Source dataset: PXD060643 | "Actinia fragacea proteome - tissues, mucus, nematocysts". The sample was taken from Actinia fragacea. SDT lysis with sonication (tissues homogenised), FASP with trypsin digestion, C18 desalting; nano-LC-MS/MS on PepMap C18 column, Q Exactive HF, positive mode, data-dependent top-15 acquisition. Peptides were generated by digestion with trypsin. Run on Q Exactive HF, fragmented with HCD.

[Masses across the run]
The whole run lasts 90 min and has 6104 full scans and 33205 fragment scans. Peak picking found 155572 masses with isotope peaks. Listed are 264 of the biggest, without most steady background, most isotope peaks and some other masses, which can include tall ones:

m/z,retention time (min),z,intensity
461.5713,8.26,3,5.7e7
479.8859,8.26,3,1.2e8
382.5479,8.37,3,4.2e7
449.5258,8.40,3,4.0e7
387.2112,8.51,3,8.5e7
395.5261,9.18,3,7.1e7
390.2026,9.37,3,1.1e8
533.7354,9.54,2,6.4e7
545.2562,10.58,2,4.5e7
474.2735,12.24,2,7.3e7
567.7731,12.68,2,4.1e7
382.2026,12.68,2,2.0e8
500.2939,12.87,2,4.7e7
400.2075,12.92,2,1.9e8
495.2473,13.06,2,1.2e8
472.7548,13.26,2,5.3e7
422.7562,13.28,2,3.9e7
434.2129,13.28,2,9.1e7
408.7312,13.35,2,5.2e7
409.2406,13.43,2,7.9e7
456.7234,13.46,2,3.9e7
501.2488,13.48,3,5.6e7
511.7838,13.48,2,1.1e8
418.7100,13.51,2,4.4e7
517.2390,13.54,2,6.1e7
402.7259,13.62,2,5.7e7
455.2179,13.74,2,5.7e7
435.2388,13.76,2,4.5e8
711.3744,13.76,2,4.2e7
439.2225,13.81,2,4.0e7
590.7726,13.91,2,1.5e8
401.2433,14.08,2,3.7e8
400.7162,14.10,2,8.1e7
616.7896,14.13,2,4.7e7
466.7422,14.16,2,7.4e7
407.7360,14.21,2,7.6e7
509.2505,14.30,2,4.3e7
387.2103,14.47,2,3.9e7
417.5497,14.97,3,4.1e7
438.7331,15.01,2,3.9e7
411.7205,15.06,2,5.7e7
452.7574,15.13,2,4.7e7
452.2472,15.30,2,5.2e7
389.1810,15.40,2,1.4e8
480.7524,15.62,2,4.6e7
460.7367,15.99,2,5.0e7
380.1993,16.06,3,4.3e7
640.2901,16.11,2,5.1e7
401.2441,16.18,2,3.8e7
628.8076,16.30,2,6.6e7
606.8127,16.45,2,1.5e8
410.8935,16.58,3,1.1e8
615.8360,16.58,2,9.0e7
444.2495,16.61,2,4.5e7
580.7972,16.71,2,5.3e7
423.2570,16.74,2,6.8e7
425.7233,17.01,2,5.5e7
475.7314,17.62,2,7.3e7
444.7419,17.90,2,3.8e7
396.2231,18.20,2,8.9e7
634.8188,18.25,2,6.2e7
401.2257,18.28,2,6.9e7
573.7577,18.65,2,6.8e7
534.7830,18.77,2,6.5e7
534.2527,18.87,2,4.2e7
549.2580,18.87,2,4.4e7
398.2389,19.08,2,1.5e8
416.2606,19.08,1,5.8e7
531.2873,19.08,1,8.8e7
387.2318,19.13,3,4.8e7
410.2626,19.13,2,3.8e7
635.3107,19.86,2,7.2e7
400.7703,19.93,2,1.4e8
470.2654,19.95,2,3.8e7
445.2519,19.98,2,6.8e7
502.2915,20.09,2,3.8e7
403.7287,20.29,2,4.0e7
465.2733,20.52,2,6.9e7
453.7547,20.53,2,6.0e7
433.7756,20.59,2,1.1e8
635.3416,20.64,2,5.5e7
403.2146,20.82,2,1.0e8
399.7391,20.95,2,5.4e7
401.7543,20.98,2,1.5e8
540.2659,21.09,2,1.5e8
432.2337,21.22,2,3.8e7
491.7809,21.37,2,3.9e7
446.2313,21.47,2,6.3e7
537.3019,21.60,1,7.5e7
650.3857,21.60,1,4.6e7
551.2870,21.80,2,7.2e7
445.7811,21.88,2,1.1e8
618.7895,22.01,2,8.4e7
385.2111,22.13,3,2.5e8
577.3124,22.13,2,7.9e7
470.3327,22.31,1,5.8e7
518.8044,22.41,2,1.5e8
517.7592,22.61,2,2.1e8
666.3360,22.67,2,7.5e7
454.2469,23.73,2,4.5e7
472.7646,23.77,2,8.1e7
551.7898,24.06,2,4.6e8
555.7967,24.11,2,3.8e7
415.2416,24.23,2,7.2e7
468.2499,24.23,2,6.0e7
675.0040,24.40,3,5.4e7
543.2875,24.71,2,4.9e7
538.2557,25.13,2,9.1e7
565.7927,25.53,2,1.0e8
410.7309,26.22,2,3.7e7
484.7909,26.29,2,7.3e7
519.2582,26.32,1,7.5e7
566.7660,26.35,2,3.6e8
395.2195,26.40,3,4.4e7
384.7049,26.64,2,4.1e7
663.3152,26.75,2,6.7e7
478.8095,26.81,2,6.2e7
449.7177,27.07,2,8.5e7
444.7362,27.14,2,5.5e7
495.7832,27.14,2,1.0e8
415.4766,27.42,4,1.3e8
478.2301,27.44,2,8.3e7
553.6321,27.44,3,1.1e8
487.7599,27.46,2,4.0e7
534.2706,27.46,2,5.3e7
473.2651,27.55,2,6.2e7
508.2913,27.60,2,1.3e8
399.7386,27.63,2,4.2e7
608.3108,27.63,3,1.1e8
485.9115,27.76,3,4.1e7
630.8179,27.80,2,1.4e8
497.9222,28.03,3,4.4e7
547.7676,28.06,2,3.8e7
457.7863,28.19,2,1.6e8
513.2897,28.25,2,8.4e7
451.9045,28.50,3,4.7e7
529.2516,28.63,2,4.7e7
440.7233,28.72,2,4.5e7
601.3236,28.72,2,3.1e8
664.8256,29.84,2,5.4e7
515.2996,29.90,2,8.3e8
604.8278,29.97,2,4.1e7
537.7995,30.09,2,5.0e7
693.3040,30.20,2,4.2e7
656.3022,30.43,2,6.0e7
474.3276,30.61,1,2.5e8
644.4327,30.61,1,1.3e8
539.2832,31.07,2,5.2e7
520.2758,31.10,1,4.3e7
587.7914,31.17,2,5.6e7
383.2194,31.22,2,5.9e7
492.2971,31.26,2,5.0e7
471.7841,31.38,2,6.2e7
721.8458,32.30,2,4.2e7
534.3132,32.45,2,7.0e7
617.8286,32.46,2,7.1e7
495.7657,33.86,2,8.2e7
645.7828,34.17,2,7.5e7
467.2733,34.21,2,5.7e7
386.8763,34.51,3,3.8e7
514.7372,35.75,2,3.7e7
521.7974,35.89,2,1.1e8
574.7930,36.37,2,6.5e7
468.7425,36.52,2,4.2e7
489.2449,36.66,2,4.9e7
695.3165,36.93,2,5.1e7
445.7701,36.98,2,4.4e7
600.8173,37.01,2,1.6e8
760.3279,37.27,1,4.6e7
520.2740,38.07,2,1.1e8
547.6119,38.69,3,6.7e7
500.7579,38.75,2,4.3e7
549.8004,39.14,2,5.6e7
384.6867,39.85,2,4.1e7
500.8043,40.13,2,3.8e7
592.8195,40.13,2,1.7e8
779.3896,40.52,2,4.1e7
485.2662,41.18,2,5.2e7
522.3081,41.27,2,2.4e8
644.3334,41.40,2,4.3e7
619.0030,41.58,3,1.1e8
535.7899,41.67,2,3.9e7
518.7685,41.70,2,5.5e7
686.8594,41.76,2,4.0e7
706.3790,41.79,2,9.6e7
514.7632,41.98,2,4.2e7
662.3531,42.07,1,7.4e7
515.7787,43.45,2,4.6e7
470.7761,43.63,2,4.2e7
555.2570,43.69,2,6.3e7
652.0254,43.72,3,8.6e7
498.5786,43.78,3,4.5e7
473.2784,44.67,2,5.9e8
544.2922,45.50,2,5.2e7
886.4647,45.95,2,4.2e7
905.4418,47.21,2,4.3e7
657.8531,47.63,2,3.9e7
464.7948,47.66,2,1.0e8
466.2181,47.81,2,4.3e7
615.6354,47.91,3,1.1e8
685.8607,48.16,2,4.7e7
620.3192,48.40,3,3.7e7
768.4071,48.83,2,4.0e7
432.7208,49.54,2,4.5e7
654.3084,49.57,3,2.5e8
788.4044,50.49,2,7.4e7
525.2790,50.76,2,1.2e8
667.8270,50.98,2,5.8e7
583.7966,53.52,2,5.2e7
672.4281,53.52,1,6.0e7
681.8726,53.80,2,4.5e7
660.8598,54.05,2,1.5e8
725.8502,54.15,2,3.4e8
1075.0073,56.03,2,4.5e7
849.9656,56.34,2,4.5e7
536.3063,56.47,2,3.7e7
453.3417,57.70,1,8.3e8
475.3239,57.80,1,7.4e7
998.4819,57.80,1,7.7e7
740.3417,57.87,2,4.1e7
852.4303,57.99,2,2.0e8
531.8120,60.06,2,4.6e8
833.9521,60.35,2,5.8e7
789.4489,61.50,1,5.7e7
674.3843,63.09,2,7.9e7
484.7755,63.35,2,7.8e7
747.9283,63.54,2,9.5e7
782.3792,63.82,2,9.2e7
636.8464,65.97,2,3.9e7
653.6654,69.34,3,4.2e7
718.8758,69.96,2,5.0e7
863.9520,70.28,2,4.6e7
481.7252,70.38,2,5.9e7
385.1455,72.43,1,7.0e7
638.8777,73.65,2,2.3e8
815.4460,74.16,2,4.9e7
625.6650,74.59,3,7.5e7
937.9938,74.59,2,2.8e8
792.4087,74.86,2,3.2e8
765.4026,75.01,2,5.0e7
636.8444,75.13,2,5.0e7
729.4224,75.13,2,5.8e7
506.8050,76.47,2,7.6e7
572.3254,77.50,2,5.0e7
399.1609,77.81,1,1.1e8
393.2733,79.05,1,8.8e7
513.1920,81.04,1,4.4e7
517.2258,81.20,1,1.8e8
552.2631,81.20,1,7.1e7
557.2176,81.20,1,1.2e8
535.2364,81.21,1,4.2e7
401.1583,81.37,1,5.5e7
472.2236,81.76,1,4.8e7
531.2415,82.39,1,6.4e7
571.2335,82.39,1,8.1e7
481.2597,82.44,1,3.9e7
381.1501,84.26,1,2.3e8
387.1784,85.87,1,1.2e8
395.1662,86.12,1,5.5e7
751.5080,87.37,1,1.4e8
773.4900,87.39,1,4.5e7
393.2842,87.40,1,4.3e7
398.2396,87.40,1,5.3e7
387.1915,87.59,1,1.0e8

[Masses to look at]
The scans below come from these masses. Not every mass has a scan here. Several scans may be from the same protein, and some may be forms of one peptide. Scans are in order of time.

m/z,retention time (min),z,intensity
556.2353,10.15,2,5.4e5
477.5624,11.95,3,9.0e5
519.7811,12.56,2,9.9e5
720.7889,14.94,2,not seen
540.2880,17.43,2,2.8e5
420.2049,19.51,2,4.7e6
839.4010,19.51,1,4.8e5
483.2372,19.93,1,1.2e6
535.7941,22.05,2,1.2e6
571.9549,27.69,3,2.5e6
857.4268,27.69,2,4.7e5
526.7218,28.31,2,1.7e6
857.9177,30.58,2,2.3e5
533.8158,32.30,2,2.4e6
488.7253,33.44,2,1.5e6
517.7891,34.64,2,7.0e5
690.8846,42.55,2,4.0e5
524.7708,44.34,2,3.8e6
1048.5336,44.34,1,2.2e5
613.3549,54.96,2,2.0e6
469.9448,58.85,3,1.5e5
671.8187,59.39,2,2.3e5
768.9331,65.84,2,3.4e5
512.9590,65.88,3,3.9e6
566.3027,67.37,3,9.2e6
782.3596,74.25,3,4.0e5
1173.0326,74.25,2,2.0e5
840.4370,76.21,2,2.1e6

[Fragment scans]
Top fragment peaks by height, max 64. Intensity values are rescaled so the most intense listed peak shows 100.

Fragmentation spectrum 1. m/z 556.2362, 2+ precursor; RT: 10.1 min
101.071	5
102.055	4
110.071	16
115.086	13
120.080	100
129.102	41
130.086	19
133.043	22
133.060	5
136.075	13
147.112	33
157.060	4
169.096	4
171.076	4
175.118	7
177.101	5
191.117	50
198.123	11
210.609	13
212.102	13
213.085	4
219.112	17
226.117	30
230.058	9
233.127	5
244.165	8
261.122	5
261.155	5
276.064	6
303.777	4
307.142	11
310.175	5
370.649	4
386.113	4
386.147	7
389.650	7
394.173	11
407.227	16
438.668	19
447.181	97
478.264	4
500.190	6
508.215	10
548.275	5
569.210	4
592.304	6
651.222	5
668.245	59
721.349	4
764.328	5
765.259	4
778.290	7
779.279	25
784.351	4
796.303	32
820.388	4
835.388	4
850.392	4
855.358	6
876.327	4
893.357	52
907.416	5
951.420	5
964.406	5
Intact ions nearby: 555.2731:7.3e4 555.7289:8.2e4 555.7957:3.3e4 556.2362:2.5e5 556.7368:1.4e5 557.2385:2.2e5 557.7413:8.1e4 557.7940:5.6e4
Match: FAPQC(cam)NSC(cam)K
Estimated probability: 0.99
Source protein: PDZ and LIM domain protein 5-like isoform X2 (LOC116308055, A0A6P8J3P7, Actinia tenebrosa)
Ion assignments:
- imm. Q, 101.071
- imm. F, 120.080
- y1-H2O, 129.102
- y1-NH3, 130.086
- imm. C(cam), 133.043
- y1, 147.112
- AP internal, 169.096
- a2, 191.117
- PQ-CO internal, 198.123
- b2, 219.112
- PQ internal, 226.117
- y2, 307.142
- PQC(cam) internal, 386.147
- y6-H2O²⁺, 389.650
- y3, 394.173
- y7-NH3²⁺, 438.668
- y7²⁺, 447.181
- PQC(cam)N internal, 500.190
- y4, 508.215
- y5-NH3, 651.222
- y5, 668.245
- y6-H2O, 778.290
- y6-NH3, 779.279
- y6, 796.303
- y7-NH3, 876.327
- y7, 893.357

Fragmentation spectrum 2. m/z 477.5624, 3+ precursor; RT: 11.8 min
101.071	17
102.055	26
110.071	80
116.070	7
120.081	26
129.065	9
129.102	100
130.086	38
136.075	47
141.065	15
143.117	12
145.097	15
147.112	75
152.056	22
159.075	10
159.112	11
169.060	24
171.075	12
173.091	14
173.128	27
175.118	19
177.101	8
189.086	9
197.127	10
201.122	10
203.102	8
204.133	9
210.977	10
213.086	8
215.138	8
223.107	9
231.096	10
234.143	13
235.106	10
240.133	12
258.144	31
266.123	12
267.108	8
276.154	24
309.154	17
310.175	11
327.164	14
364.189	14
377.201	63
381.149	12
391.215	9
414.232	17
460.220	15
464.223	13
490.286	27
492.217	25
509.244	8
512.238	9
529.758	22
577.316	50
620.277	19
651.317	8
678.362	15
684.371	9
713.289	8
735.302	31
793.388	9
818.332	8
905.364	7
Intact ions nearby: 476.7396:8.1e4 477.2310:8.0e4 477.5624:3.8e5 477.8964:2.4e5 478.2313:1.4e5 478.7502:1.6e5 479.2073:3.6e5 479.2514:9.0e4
Match: EGSVHQDTSLTEK
Estimated probability: 0.99
Source protein: MICOS complex subunit MIC60 (LOC116307369, A0A6P8J1K4, Actinia tenebrosa)
Ion assignments:
- imm. Q, 101.071
- a1, 102.055
- imm. H, 110.071
- y1-H2O, 129.102
- y1-NH3, 130.086
- y1, 147.112
- a2, 159.075
- b2-H2O, 169.060
- TS-H2O internal, 171.075
- SL-CO internal, 173.128
- TS internal, 189.086
- LT-H2O internal, 197.127
- SL internal, 201.122
- TE-CO internal, 203.102
- TE-H2O internal, 213.086
- LT internal, 215.138
- TE internal, 231.096
- y2-H2O, 258.144
- HQ internal, 266.123
- y2, 276.154
- y3, 377.201
- HQD internal, 381.149
- y4, 490.286
- b5-H2O, 492.217
- y9²⁺, 529.758
- y5, 577.316
- b6-H2O, 620.277
- y12²⁺, 651.317
- y6, 678.362
- b7-H2O, 735.302
- y7, 793.388

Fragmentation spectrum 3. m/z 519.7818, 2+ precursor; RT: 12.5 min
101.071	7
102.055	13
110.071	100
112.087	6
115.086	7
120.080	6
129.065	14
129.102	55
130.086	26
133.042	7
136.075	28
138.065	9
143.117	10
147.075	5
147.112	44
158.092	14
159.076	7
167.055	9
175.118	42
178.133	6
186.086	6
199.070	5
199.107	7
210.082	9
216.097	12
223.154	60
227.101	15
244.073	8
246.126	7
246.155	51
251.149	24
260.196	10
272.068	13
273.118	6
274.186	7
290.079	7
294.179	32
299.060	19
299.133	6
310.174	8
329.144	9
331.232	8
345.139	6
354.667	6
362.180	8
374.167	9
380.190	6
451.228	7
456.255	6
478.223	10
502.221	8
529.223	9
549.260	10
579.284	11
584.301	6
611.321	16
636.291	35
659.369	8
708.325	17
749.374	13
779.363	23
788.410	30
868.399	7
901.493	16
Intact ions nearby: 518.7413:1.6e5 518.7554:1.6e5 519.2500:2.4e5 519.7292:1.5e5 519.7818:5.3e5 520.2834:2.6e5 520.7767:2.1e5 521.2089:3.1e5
Match: HIEAQEAIK
Estimated probability: 0.99
Source protein: PDZ and LIM domain protein 5-like isoform X2 (LOC116308055, A0A6P8J3P7, Actinia tenebrosa)
Ion assignments:
- imm. Q, 101.071
- imm. E, 102.055
- imm. H, 110.071
- y1-H2O, 129.102
- y1-NH3, 130.086
- y1, 147.112
- a2, 223.154
- b2, 251.149
- y2, 260.196
- EAQ internal, 329.144
- y3, 331.232
- b6²⁺, 354.667
- b3-H2O, 362.180
- b3, 380.190
- b4, 451.228
- b5, 579.284
- y6, 659.369
- b6, 708.325
- b7, 779.363
- y7, 788.410
- y8, 901.493

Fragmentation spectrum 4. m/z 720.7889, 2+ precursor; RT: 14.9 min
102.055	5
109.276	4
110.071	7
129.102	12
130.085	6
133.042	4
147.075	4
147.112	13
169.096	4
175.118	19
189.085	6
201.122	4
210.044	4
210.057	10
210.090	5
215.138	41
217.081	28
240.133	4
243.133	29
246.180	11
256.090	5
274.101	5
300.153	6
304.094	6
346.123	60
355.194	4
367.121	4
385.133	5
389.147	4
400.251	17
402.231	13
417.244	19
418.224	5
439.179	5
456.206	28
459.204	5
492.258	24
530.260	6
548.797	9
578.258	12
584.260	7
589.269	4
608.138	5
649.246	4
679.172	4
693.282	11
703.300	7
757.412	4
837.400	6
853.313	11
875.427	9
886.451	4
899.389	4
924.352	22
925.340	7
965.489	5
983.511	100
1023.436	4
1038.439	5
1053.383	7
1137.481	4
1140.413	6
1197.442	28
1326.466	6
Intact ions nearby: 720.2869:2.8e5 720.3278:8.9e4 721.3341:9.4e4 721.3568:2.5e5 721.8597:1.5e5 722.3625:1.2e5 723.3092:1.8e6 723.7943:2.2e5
Match: no peptide assigned

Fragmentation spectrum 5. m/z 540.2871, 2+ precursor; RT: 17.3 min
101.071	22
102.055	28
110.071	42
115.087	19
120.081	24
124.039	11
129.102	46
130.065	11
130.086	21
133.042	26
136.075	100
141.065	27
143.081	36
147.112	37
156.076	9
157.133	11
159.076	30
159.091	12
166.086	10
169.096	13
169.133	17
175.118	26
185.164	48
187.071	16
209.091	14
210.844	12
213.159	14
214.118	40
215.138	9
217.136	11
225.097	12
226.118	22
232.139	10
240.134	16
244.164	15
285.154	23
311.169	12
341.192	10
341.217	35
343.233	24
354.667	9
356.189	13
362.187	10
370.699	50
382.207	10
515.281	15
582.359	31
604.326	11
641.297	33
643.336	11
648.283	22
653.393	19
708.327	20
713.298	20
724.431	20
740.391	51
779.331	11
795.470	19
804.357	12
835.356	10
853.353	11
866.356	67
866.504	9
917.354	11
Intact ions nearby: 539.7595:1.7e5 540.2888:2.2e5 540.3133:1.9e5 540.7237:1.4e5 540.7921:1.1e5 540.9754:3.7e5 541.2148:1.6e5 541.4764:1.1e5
Match: EPLPQSSPPK
Estimated probability: 0.99
Source protein: PDZ and LIM domain protein 5-like isoform X2 (LOC116308055, A0A6P8J3P7, Actinia tenebrosa)
Ion assignments:
- imm. Q, 101.071
- a1, 102.055
- y1-H2O, 129.102
- y1-NH3, 130.086
- y1, 147.112
- b2-H2O, 209.091
- y2, 244.164
- y3, 341.217
- y7-NH3²⁺, 362.187
- y7²⁺, 370.699
- y5, 515.281
- y6, 643.336
- y7, 740.391

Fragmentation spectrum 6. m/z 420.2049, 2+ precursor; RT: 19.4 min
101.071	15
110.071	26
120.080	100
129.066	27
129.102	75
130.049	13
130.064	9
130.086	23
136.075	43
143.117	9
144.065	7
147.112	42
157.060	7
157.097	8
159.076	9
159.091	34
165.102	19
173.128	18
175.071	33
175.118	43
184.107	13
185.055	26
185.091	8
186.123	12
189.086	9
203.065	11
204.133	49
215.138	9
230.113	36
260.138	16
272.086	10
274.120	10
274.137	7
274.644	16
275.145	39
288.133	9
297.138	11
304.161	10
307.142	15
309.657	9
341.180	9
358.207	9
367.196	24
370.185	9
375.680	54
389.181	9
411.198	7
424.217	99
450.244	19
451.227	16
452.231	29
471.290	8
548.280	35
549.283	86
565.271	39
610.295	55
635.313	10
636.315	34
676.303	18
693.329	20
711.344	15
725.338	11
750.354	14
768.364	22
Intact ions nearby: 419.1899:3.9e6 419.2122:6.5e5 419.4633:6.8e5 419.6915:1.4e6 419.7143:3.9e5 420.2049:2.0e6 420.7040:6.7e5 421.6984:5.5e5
Match: AGTWGYGK
Estimated probability: 0.99
Source protein: Carbonic anhydrase (LOC116306277, A0A6P8IXM9, Actinia tenebrosa)
Ion assignments:
- a2, 101.071
- b2, 129.066
- y1-H2O, 129.102
- y1-NH3, 130.086
- imm. Y, 136.075
- y1, 147.112
- imm. W, 159.091
- y2-H2O, 186.123
- y2, 204.133
- b3, 230.113
- y5-NH3²⁺, 297.138
- y3, 367.196
- y7-H2O²⁺, 375.680
- prec-H2O²⁺, 411.198
- y4, 424.217
- y5, 610.295
- y6-H2O, 693.329
- y6, 711.344
- y7-H2O, 750.354
- y7, 768.364

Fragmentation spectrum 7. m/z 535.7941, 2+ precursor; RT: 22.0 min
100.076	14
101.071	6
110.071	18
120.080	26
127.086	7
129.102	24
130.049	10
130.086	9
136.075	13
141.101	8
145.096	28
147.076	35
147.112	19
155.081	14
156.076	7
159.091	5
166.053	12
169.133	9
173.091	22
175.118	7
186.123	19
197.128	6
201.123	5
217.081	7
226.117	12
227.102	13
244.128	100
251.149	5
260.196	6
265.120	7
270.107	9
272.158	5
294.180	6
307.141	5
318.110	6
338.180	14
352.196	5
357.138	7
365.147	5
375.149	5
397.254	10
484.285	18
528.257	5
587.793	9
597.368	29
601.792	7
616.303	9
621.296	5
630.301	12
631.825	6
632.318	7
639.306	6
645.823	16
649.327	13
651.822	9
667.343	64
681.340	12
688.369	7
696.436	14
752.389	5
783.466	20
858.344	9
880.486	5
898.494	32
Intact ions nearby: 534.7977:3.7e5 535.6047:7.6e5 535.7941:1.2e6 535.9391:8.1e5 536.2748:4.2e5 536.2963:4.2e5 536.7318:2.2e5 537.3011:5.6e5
Match: ATDSVLSHIK
Estimated probability: 0.99
Source protein: MICOS complex subunit MIC60 (LOC116307369, A0A6P8J1K4, Actinia tenebrosa)
Ion assignments:
- imm. H, 110.071
- y1-H2O, 129.102
- y1-NH3, 130.086
- a2, 145.096
- y1, 147.112
- b2-H2O, 155.081
- b2, 173.091
- y2, 260.196
- b3-H2O, 270.107
- LSH internal, 338.180
- b4-H2O, 357.138
- b4, 375.149
- y3, 397.254
- y4, 484.285
- y5, 597.368
- y6, 696.436
- y7, 783.466
- y8-H2O, 880.486
- y8, 898.494

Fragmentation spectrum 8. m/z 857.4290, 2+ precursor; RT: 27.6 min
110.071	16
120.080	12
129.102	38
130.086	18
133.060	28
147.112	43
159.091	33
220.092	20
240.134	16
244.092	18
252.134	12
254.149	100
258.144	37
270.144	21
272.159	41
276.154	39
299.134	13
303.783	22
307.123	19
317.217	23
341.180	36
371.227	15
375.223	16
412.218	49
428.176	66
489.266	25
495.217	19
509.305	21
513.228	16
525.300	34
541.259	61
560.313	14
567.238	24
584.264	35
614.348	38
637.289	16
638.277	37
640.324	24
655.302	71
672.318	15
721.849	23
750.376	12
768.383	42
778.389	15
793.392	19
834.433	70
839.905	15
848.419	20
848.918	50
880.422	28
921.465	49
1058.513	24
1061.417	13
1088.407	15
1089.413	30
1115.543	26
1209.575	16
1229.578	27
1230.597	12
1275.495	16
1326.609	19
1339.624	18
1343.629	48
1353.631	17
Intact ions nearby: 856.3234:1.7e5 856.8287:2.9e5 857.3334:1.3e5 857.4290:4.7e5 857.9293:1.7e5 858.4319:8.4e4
Match: GTLVNNGHSPTFNVEK
Estimated probability: 0.99
Source protein: Carbonic anhydrase (LOC116306277, A0A6P8IXM9, Actinia tenebrosa)
Ion assignments:
- imm. H, 110.071
- imm. F, 120.080
- y1-H2O, 129.102
- y1-NH3, 130.086
- y1, 147.112
- b3-H2O, 254.149
- y2-H2O, 258.144
- b3, 272.159
- y2, 276.154
- b4, 371.227
- y3, 375.223
- y4, 489.266
- y12²⁺, 672.318
- y13²⁺, 721.849
- y14²⁺, 778.389
- b8, 793.392
- y7, 834.433
- prec-H2O²⁺, 848.419
- prec-NH3²⁺, 848.918
- b9, 880.422
- y8, 921.465
- y9, 1058.513
- y10, 1115.543
- y11, 1229.578
- y12-NH3, 1326.609
- b13, 1339.624
- y12, 1343.629

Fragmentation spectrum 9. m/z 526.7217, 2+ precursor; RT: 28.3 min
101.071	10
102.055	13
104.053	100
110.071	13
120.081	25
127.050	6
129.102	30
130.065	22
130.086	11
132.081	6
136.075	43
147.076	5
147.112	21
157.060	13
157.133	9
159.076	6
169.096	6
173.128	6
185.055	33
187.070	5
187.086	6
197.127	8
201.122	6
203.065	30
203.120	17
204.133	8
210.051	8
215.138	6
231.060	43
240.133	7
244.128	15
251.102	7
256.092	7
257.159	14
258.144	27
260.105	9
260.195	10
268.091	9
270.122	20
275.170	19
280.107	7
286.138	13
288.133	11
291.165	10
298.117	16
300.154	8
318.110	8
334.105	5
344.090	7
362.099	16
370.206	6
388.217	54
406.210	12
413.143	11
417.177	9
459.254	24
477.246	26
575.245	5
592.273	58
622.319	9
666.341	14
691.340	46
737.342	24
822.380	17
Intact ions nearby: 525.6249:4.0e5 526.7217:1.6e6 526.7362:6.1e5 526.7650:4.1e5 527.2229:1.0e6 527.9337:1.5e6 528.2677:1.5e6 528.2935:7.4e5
Match: DDMVDAMQK
Estimated probability: 0.99
Source protein: 14-3-3-like protein 2 (LOC116301142, A0A6P8IGQ7, Actinia tenebrosa)
Ion assignments:
- imm. Q, 101.071
- imm. M, 104.053
- y1-H2O, 129.102
- y1-NH3, 130.086
- y1, 147.112
- DA-CO internal, 159.076
- DA internal, 187.070
- a2, 203.065
- b2, 231.060
- y2-H2O, 257.159
- y2-NH3, 258.144
- MQ internal, 260.105
- y2, 275.170
- VDA internal, 286.138
- DAM internal, 318.110
- a3, 334.105
- b3-H2O, 344.090
- b3, 362.099
- y3, 406.210
- MVDA internal, 417.177
- y4, 477.246
- y5-NH3, 575.245
- y5, 592.273
- y6, 691.340
- y7, 822.380

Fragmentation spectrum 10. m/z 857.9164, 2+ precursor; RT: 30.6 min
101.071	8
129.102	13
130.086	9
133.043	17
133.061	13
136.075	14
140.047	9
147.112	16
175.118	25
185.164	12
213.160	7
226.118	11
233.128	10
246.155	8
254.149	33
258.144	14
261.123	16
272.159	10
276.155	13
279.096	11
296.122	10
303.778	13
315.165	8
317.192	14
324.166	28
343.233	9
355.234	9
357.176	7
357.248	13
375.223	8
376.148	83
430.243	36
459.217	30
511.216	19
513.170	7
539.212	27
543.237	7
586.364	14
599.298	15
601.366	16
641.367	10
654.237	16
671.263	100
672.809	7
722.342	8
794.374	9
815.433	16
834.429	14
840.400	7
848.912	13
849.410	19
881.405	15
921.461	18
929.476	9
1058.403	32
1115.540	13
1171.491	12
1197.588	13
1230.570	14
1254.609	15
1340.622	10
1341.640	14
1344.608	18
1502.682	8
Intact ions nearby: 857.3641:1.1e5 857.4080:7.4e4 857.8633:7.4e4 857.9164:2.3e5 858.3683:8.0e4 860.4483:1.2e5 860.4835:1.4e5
Against scan 8, this peptide measures about 0.97 Da heavier. Recurring here: that scan's b3, y1, y2, y3, y7, y8 and y10. Moved by the same mass: scan 8's b8 to 794.374, b9 to 881.405, b13 to 1340.622, y11 to 1230.570, y12 to 1344.608.
Match: GTLVNN(deam)GHSPTFNVEK
Estimated probability: 0.99
Source protein: Carbonic anhydrase (LOC116306277, A0A6P8IXM9, Actinia tenebrosa)
Ion assignments:
- y1-H2O, 129.102
- y1-NH3, 130.086
- y1, 147.112
- b3-H2O, 254.149
- y2-H2O, 258.144
- b3, 272.159
- y2, 276.155
- y3, 375.223
- y12²⁺, 672.809
- y13²⁺, 722.342
- b8, 794.374
- y7, 834.429
- prec-H2O²⁺, 848.912
- prec-NH3²⁺, 849.410
- b9, 881.405
- y8, 921.461
- y10, 1115.540
- y11, 1230.570
- b13, 1340.622
- y12, 1344.608

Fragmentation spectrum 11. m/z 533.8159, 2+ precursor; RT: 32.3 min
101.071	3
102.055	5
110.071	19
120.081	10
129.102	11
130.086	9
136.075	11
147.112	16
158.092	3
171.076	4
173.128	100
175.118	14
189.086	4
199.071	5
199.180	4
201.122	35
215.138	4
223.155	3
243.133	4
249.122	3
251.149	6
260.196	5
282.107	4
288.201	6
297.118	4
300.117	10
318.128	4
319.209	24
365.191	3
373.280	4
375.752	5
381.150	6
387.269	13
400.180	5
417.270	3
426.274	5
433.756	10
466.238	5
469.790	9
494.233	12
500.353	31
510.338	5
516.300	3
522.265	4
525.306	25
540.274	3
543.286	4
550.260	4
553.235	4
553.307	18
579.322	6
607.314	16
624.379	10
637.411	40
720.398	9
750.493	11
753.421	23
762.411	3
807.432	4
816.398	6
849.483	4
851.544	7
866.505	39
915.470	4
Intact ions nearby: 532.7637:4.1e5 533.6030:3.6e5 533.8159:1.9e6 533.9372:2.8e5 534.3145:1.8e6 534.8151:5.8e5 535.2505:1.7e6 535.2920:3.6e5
Match: SLLENHLLK
Estimated probability: 0.99
Source protein: 14-3-3-like protein 2 (LOC116301142, A0A6P8IGQ7, Actinia tenebrosa)
Ion assignments:
- imm. E, 102.055
- imm. H, 110.071
- y1-H2O, 129.102
- y1-NH3, 130.086
- y1, 147.112
- a2, 173.128
- b2, 201.122
- LE-CO internal, 215.138
- HL-CO internal, 223.155
- LE internal, 243.133
- HL internal, 251.149
- y2, 260.196
- NHL internal, 365.191
- y3, 373.280
- ENH internal, 381.150
- y7²⁺, 433.756
- LENH internal, 494.233
- y4, 510.338
- prec-NH3²⁺, 525.306
- y5, 624.379
- y6, 753.421
- b7, 807.432
- y7-NH3, 849.483
- y7, 866.505

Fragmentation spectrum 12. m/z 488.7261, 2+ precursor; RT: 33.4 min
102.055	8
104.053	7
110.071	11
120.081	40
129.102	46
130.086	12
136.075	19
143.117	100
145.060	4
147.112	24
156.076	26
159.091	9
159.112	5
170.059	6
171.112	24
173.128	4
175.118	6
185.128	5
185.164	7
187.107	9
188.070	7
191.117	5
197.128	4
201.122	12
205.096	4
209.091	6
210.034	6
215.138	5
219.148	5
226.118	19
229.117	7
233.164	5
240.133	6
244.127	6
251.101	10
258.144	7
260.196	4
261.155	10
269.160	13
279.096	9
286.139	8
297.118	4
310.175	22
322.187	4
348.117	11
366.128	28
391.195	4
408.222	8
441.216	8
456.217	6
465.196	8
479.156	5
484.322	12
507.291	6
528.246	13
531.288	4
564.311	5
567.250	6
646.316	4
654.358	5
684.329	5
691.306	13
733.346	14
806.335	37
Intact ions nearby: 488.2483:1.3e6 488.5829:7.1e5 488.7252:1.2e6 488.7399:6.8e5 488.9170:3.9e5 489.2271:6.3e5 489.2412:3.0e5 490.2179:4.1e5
Match: GLDYSMYK
Estimated probability: 0.99
Source protein: Carbonic anhydrase (LOC116306277, A0A6P8IXM9, Actinia tenebrosa)
Ion assignments:
- imm. M, 104.053
- y1-H2O, 129.102
- y1-NH3, 130.086
- imm. Y, 136.075
- a2, 143.117
- y1, 147.112
- b2, 171.112
- a3, 258.144
- b3, 286.139
- y2, 310.175
- DYS-H2O internal, 348.117
- DYS internal, 366.128
- y3, 441.216
- y4, 528.246
- y5, 691.306
- y6, 806.335

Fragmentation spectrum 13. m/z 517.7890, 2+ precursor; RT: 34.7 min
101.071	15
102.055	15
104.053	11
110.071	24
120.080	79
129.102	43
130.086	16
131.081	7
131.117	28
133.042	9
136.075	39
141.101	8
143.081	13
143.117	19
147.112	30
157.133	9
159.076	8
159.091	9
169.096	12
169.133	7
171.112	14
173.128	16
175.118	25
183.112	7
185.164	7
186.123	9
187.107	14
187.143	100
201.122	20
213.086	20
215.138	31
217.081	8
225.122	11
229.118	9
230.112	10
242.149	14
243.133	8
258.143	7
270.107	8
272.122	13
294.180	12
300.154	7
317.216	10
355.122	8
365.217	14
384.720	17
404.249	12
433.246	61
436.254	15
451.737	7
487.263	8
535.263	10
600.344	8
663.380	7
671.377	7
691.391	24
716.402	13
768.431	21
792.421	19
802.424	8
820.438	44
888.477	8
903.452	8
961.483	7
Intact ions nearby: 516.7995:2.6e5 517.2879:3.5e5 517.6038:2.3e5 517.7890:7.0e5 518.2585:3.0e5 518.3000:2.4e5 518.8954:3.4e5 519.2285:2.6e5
Match: LQENLAAFK at M+1
Estimated probability: 0.99
Source protein: DNA polymerase epsilon subunit 3 (LOC116304953, A0A6P8IX46, Actinia tenebrosa)
Ion assignments:
- imm. Q, 101.071
- imm. E, 102.055
- imm. F, 120.080
- y1-H2O, 129.102
- y1-NH3, 130.086
- y1, 147.112
- b2-NH3, 225.122
- b2, 242.149
- y2, 294.180
- y3, 365.217
- y4, 436.254
- y8-H2O²⁺, 451.737
- y6, 663.380
- y7, 792.421
- y8-NH3, 903.452

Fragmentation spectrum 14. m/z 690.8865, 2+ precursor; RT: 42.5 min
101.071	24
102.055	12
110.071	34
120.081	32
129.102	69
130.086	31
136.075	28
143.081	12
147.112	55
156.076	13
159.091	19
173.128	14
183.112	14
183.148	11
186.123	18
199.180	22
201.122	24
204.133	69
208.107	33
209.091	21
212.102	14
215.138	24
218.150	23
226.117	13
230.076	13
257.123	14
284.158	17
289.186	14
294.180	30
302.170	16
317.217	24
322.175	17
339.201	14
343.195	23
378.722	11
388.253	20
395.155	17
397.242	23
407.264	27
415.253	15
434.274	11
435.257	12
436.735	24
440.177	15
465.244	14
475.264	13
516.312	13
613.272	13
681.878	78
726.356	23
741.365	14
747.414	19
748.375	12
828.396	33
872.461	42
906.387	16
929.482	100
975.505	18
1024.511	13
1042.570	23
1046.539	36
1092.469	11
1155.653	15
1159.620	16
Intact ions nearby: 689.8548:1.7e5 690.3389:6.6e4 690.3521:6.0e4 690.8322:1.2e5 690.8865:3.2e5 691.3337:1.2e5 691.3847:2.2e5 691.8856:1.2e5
Match: QPIIGPC(cam)VQAIGK
Estimated probability: 0.99
Source protein: PDZ and LIM domain protein 5-like isoform X2 (LOC116308055, A0A6P8J3P7, Actinia tenebrosa)
Ion assignments:
- a1, 101.071
- y1-H2O, 129.102
- y1-NH3, 130.086
- y1, 147.112
- y2-H2O, 186.123
- y2, 204.133
- b2-H2O, 208.107
- b2-NH3, 209.091
- b2, 226.117
- y3, 317.217
- b3-NH3, 322.175
- b3, 339.201
- y4, 388.253
- b4-H2O, 434.274
- b4-NH3, 435.257
- y8²⁺, 436.735
- y9²⁺, 465.244
- y5, 516.312
- prec-H2O²⁺, 681.878
- b7-H2O, 748.375
- y8, 872.461
- y9, 929.482
- b9-H2O, 975.505
- y10, 1042.570
- b10-H2O, 1046.539
- y11, 1155.653
- b11-H2O, 1159.620

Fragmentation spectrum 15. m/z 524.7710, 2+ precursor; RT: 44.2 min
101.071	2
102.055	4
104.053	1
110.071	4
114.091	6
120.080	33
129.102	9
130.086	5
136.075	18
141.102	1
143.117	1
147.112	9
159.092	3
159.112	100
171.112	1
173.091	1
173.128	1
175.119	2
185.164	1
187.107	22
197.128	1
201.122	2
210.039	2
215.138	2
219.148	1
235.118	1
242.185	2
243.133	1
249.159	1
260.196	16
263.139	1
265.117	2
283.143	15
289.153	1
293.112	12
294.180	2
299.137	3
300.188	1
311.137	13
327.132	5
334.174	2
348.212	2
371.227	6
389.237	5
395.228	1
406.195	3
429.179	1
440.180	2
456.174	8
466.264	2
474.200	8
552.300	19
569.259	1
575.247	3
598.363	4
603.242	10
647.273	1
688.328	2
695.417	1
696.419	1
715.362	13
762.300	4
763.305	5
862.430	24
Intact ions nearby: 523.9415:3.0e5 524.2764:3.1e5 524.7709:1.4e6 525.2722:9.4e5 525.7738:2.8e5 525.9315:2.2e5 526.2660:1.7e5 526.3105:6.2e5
Match: SVFYYEIK
Estimated probability: 0.99
Source protein: 14-3-3-like protein 2 (LOC116301142, A0A6P8IGQ7, Actinia tenebrosa)
Ion assignments:
- imm. E, 102.055
- imm. F, 120.080
- y1-H2O, 129.102
- y1-NH3, 130.086
- imm. Y, 136.075
- y1, 147.112
- a2, 159.112
- b2, 187.107
- EI-CO internal, 215.138
- y2-H2O, 242.185
- EI internal, 243.133
- y2, 260.196
- YE-CO internal, 265.117
- FY-CO internal, 283.143
- YE internal, 293.112
- YY-CO internal, 299.137
- FY internal, 311.137
- YY internal, 327.132
- b3, 334.174
- y3-H2O, 371.227
- y3, 389.237
- YEI internal, 406.195
- YYE internal, 456.174
- FYY internal, 474.200
- y4, 552.300
- YYEI internal, 569.259
- FYYE internal, 603.242
- y5, 715.362
- y6, 862.430

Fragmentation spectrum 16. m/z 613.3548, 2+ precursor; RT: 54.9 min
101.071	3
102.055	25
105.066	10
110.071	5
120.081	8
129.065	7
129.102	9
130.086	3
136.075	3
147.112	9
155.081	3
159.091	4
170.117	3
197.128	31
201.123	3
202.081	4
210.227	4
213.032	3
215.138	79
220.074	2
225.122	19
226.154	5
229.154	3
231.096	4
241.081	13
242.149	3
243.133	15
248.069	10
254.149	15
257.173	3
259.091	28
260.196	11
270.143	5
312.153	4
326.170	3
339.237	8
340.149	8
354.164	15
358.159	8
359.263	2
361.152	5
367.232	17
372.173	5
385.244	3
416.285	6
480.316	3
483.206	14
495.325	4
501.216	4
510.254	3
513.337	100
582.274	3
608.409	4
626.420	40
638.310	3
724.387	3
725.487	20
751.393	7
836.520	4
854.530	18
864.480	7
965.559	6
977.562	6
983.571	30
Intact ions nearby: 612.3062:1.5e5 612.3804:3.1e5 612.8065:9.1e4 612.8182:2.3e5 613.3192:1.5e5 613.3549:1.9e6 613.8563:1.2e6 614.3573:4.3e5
Match: EIEEVLPGVLK
Estimated probability: 0.99
Source protein: MICOS complex subunit MIC60 (LOC116307369, A0A6P8J1K4, Actinia tenebrosa)
Ion assignments:
- a1, 102.055
- y1-H2O, 129.102
- y1-NH3, 130.086
- y1, 147.112
- PG internal, 155.081
- a2, 215.138
- b2-H2O, 225.122
- EE-CO internal, 231.096
- EE-H2O internal, 241.081
- b2, 243.133
- PGV internal, 254.149
- y5²⁺, 257.173
- EE internal, 259.091
- y2, 260.196
- EEV-H2O internal, 340.149
- b3-H2O, 354.164
- EEV internal, 358.159
- y3, 359.263
- VLPG internal, 367.232
- b3, 372.173
- y4, 416.285
- b4-H2O, 483.206
- b4, 501.216
- y5, 513.337
- b5-H2O, 582.274
- y6, 626.420
- y7, 725.487
- y8-H2O, 836.520
- y8, 854.530
- y9-H2O, 965.559
- y9, 983.571
Further peaks fit a co-eluting peptide: SC(cam)LLLQFTDK (2+), giving b2 248.069, b3 361.152, y4 510.254, y5 638.310, y6 751.393, y7 864.480, y8 977.562

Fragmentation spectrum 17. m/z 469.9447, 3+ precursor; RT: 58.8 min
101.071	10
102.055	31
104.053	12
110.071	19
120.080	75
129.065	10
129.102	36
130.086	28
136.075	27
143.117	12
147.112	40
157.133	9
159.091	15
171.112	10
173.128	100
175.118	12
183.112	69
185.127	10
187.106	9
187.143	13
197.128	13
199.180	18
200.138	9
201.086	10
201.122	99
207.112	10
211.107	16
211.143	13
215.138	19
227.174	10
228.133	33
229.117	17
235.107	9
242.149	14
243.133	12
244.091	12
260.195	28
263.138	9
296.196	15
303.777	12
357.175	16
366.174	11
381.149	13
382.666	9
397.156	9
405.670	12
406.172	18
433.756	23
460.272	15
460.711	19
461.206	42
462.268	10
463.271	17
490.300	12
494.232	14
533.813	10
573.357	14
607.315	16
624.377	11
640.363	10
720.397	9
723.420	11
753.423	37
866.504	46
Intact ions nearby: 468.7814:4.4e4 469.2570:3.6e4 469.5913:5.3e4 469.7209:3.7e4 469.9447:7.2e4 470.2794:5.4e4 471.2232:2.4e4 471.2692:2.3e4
Relative to scan 11, this peptide measures about 341.20 Da heavier. Recurring here: scan 11's y1, y2, y5, y6, y7 and y7²⁺.
Match: EVLSLLENHLLK
Estimated probability: 0.99
Source protein: 14-3-3-like protein 2 (LOC116301142, A0A6P8IGQ7, Actinia tenebrosa)
Ion assignments:
- a1, 102.055
- imm. H, 110.071
- y1-H2O, 129.102
- y1-NH3, 130.086
- y1, 147.112
- y3²⁺, 187.143
- a2, 201.122
- b2-H2O, 211.107
- b2, 229.117
- y2, 260.195
- LEN internal, 357.175
- ENH internal, 381.149
- y7²⁺, 433.756
- y8²⁺, 490.300
- LENH internal, 494.232
- y9²⁺, 533.813
- y5, 624.377
- y6, 753.423
- y7, 866.504

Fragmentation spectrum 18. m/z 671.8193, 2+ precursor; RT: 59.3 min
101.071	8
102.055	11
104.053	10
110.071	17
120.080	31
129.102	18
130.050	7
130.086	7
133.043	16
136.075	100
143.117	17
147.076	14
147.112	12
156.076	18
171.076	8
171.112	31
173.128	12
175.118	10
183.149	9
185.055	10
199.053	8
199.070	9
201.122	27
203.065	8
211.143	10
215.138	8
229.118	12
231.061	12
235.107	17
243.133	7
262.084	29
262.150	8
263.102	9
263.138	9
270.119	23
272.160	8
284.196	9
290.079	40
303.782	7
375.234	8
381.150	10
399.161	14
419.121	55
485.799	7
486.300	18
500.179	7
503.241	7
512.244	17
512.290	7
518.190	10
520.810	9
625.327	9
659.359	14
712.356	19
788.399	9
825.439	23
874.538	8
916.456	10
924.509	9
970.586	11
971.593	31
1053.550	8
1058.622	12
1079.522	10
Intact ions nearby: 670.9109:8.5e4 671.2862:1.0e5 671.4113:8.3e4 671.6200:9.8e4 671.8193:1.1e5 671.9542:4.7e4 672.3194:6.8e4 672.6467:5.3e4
Match: C(cam)EEVLSLLENH
Estimated probability: 0.99
Source protein: 14-3-3-like protein 2 (LOC116301142, A0A6P8IGQ7, Actinia tenebrosa)
Ion assignments:
- imm. E, 102.055
- imm. H, 110.071
- a1, 133.043
- y1, 156.076
- a2, 262.084
- y2, 270.119
- b2, 290.079
- y3-H2O, 381.150
- y3, 399.161
- b3, 419.121
- b4-H2O, 500.179
- y4, 512.244
- b4, 518.190
- y5, 625.327
- y6, 712.356
- y7, 825.439
- y8, 924.509
- y9, 1053.550

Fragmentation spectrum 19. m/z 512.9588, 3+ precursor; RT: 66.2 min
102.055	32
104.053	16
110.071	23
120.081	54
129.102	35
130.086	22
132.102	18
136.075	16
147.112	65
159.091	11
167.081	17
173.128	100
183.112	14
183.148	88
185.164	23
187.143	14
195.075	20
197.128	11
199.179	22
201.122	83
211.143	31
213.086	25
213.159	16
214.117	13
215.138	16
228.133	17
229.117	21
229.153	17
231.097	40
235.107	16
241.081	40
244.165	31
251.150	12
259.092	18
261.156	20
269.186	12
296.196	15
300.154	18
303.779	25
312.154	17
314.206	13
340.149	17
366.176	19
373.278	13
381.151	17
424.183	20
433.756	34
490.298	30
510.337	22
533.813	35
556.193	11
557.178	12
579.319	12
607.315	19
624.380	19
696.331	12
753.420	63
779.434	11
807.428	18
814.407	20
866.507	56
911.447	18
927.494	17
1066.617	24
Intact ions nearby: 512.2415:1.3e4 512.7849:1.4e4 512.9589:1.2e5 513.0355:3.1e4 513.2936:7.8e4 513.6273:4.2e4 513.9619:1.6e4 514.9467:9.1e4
Against scan 17, the neutral mass is about 129.04 Da heavier. The peaks in common include scan 17's y1, y3²⁺, y5, y6, y7, y7²⁺, y8²⁺ and y9²⁺.
Match: EEVLSLLENHLLK
Estimated probability: 0.99
Source protein: 14-3-3-like protein 2 (LOC116301142, A0A6P8IGQ7, Actinia tenebrosa)
Ion assignments:
- a1, 102.055
- imm. H, 110.071
- y1-H2O, 129.102
- y1-NH3, 130.086
- y1, 147.112
- y3²⁺, 187.143
- a2, 231.097
- b2-H2O, 241.081
- b2, 259.092
- LSL-H2O internal, 296.196
- LSL internal, 314.206
- b3-H2O, 340.149
- y3, 373.278
- ENH internal, 381.151
- y7²⁺, 433.756
- y8²⁺, 490.298
- y4, 510.337
- y9²⁺, 533.813
- y5, 624.380
- y6, 753.420
- y7, 866.507
- y9, 1066.617

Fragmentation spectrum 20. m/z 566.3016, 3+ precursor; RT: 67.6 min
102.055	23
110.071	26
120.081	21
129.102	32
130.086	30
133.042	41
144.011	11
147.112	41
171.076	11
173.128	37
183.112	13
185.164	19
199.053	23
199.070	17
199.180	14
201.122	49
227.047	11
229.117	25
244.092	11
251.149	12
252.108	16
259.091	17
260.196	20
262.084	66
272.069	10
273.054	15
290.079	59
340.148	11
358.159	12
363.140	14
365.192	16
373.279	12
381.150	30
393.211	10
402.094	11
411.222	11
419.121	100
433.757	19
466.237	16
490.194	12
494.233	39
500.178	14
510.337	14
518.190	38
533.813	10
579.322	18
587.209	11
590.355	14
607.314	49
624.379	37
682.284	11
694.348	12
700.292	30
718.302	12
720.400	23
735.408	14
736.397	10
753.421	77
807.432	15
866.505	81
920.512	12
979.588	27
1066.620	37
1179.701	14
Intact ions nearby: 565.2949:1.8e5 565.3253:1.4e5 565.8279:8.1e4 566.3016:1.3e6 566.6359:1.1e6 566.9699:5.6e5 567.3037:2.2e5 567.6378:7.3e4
Against scan 19, the neutral mass is about 160.03 Da heavier. The peaks in common include scan 19's y3, y4, y5, y6, y7, y7²⁺, y9 and y9²⁺. Moved by the same mass: that scan's b2 to 419.121 (b3 here).
Match: C(cam)EEVLSLLENHLLK
Estimated probability: 0.99
Source protein: 14-3-3-like protein 2 (LOC116301142, A0A6P8IGQ7, Actinia tenebrosa)
Ion assignments:
- imm. E, 102.055
- imm. H, 110.071
- y1-H2O, 129.102
- y1-NH3, 130.086
- a1, 133.042
- y1, 147.112
- LS-CO internal, 173.128
- LS-H2O internal, 183.112
- LS internal, 201.122
- EV internal, 229.117
- EN internal, 244.092
- HL internal, 251.149
- NH internal, 252.108
- EE internal, 259.091
- y2, 260.196
- a2, 262.084
- b2-H2O, 272.069
- b2, 290.079
- EEV-H2O internal, 340.148
- EEV internal, 358.159
- ENH-H2O internal, 363.140
- NHL internal, 365.192
- y3, 373.279
- ENH internal, 381.150
- b3, 419.121
- y7²⁺, 433.757
- a4, 490.194
- LENH internal, 494.233
- b4-H2O, 500.178
- y4, 510.337
- b4, 518.190
- y9²⁺, 533.813
- y10²⁺, 590.355
- y5, 624.379
- b6-H2O, 700.292
- b6, 718.302
- y6-H2O, 735.408
- y6-NH3, 736.397
- y6, 753.421
- y7, 866.505
- y8, 979.588
- y9, 1066.620
- y10, 1179.701

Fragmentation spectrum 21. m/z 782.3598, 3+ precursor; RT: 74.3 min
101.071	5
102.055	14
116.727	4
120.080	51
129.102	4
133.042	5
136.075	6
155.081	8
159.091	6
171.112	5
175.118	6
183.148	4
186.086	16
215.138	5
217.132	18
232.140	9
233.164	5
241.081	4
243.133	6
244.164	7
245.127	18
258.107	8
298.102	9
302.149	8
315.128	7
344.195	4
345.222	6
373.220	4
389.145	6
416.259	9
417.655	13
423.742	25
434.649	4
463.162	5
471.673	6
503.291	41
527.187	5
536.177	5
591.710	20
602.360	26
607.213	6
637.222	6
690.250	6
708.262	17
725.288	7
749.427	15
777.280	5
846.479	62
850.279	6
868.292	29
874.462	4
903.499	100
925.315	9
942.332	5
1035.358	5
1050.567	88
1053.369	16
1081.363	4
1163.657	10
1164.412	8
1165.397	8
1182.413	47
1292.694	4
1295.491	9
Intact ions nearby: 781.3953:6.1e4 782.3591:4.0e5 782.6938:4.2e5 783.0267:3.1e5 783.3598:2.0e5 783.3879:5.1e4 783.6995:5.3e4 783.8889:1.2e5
Match: TPYC(cam)DAC(cam)GQEIFGPFVSAIGR
Estimated probability: 0.98
Source protein: PDZ and LIM domain protein 5-like isoform X2 (LOC116308055, A0A6P8J3P7, Actinia tenebrosa)
Ion assignments:
- imm. Q, 101.071
- imm. E, 102.055
- imm. F, 120.080
- imm. C(cam), 133.042
- imm. Y, 136.075
- GP internal, 155.081
- a2, 171.112
- y1, 175.118
- GQ internal, 186.086
- EI-CO internal, 215.138
- PF-CO internal, 217.132
- y2, 232.140
- EI internal, 243.133
- PF internal, 245.127
- QE internal, 258.107
- FGP internal, 302.149
- GQE internal, 315.128
- PFV internal, 344.195
- y3, 345.222
- y4, 416.259
- y8²⁺, 423.742
- y5, 503.291
- PYC(cam)D internal, 536.177
- y6, 602.360
- PYC(cam)DA internal, 607.213
- b5, 637.222
- b6-H2O, 690.250
- b6, 708.262
- y7, 749.427
- y8, 846.479
- b7-H2O, 850.279
- b7, 868.292
- y9, 903.499
- b8, 925.315
- b9-H2O, 1035.358
- y10, 1050.567
- b9, 1053.369
- y11, 1163.657
- b10-H2O, 1164.412
- b10-NH3, 1165.397
- b10, 1182.413
- y12, 1292.694
- b11, 1295.491

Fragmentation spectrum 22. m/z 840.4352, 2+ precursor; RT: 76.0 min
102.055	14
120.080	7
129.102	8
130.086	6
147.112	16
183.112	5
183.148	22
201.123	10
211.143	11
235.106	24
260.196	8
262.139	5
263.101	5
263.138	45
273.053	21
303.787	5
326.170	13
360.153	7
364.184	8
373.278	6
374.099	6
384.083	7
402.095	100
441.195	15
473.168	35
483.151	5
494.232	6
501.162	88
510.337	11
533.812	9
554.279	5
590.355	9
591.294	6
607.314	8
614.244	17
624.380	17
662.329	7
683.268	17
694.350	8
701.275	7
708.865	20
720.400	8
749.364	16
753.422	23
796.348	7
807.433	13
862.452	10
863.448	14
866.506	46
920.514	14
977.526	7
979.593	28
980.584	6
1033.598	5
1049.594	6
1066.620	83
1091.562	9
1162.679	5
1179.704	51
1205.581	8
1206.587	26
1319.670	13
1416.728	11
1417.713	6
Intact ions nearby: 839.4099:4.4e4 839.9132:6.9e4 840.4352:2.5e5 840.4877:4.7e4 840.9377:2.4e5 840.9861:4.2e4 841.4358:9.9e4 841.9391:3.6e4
Relative to scan 20, the neutral mass is about 17.03 Da lighter. Shared peaks include scan 20's y5, y6, y7, y8, y9, y9²⁺, y10 and y10²⁺. Shifted by that mass: scan 20's b2 to 273.053, b3 to 402.095, b4 to 501.162, b6 to 701.275.
Match: C(pyrocam)EEVLSLLENHLLK
Estimated probability: 0.75
Source protein: 14-3-3-like protein 2 (LOC116301142, A0A6P8IGQ7, Actinia tenebrosa), if the peptide is right
Ion assignments:
- imm. E, 102.055
- y1-H2O, 129.102
- y1-NH3, 130.086
- y1, 147.112
- LS-H2O internal, 183.112
- LS internal, 201.123
- y2, 260.196
- b2, 273.053
- y3, 373.278
- a3, 374.099
- b3-H2O, 384.083
- b3, 402.095
- a4, 473.168
- b4-H2O, 483.151
- LENH internal, 494.232
- b4, 501.162
- y4, 510.337
- y9²⁺, 533.812
- y10²⁺, 590.355
- b5, 614.244
- y5, 624.380
- b6-H2O, 683.268
- b6, 701.275
- y6, 753.422
- b7-H2O, 796.348
- y7, 866.506
- y8, 979.593
- y9-NH3, 1049.594
- y9, 1066.620
- y10-NH3, 1162.679
- y10, 1179.704

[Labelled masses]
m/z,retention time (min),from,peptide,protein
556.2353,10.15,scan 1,FAPQC(cam)NSC(cam)K,PDZ and LIM domain protein 5-like isoform X2 (A0A6P8J3P7)
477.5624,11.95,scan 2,EGSVHQDTSLTEK,MICOS complex subunit MIC60 (A0A6P8J1K4)
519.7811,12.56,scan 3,HIEAQEAIK,PDZ and LIM domain protein 5-like isoform X2 (A0A6P8J3P7)
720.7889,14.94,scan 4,unknown,-
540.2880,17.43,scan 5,EPLPQSSPPK,PDZ and LIM domain protein 5-like isoform X2 (A0A6P8J3P7)
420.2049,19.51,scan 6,AGTWGYGK,Carbonic anhydrase (A0A6P8IXM9)
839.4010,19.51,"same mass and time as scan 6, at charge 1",AGTWGYGK,Carbonic anhydrase (A0A6P8IXM9)
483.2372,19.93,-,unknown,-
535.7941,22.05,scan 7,ATDSVLSHIK,MICOS complex subunit MIC60 (A0A6P8J1K4)
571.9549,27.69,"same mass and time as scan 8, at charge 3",GTLVNNGHSPTFNVEK,Carbonic anhydrase (A0A6P8IXM9)
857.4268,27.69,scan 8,GTLVNNGHSPTFNVEK,Carbonic anhydrase (A0A6P8IXM9)
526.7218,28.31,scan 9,DDMVDAMQK,14-3-3-like protein 2 (A0A6P8IGQ7)
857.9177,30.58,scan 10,GTLVNN(deam)GHSPTFNVEK,Carbonic anhydrase (A0A6P8IXM9)
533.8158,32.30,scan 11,SLLENHLLK,14-3-3-like protein 2 (A0A6P8IGQ7)
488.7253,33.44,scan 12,GLDYSMYK,Carbonic anhydrase (A0A6P8IXM9)
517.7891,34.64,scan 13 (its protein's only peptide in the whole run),LQENLAAFK at M+1,DNA polymerase epsilon subunit 3 (A0A6P8IX46) (rests on one peptide)
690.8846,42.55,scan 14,QPIIGPC(cam)VQAIGK,PDZ and LIM domain protein 5-like isoform X2 (A0A6P8J3P7)
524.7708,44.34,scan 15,SVFYYEIK,14-3-3-like protein 2 (A0A6P8IGQ7)
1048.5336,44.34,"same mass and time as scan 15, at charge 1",SVFYYEIK,14-3-3-like protein 2 (A0A6P8IGQ7)
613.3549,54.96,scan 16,EIEEVLPGVLK,MICOS complex subunit MIC60 (A0A6P8J1K4)
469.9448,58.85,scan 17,EVLSLLENHLLK,14-3-3-like protein 2 (A0A6P8IGQ7)
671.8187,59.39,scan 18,C(cam)EEVLSLLENH,14-3-3-like protein 2 (A0A6P8IGQ7)
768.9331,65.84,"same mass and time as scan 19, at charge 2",EEVLSLLENHLLK,14-3-3-like protein 2 (A0A6P8IGQ7)
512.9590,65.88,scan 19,EEVLSLLENHLLK,14-3-3-like protein 2 (A0A6P8IGQ7)
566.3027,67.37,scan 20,C(cam)EEVLSLLENHLLK,14-3-3-like protein 2 (A0A6P8IGQ7)
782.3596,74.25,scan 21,TPYC(cam)DAC(cam)GQEIFGPFVSAIGR,PDZ and LIM domain protein 5-like isoform X2 (A0A6P8J3P7)
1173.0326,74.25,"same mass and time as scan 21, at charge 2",TPYC(cam)DAC(cam)GQEIFGPFVSAIGR,PDZ and LIM domain protein 5-like isoform X2 (A0A6P8J3P7)
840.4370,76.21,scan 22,C(pyrocam)EEVLSLLENHLLK (uncertain),"14-3-3-like protein 2 (A0A6P8IGQ7), if the peptide is right"

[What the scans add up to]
- Scans 1, 3, 5, 14 and 21: 5 peptides of PDZ and LIM domain protein 5-like isoform X2 (LOC116308055, A0A6P8J3P7, Actinia tenebrosa). These scans cover residues 67-75, 348-357, 410-430 and 468-489 of its 586 residues.
- Scans 2, 7 and 16: 3 peptides of MICOS complex subunit MIC60 (LOC116307369, A0A6P8J1K4, Actinia tenebrosa). These scans cover residues 286-298, 334-343 and 456-466 of its 823 residues.
- Scans 6, 8, 10 and 12: 3 peptides of Carbonic anhydrase (LOC116306277, A0A6P8IXM9, Actinia tenebrosa). These scans cover residues 23-30, 89-104 and 183-190 of its 715 residues.
- Scans 9, 11, 15, 17, 18, 19 and 20: 7 peptides of 14-3-3-like protein 2 (LOC116301142, A0A6P8IGQ7, Actinia tenebrosa). These scans cover residues 22-30, 96-109 and 182-189 of its 249 residues. Scan 22 may belong here too.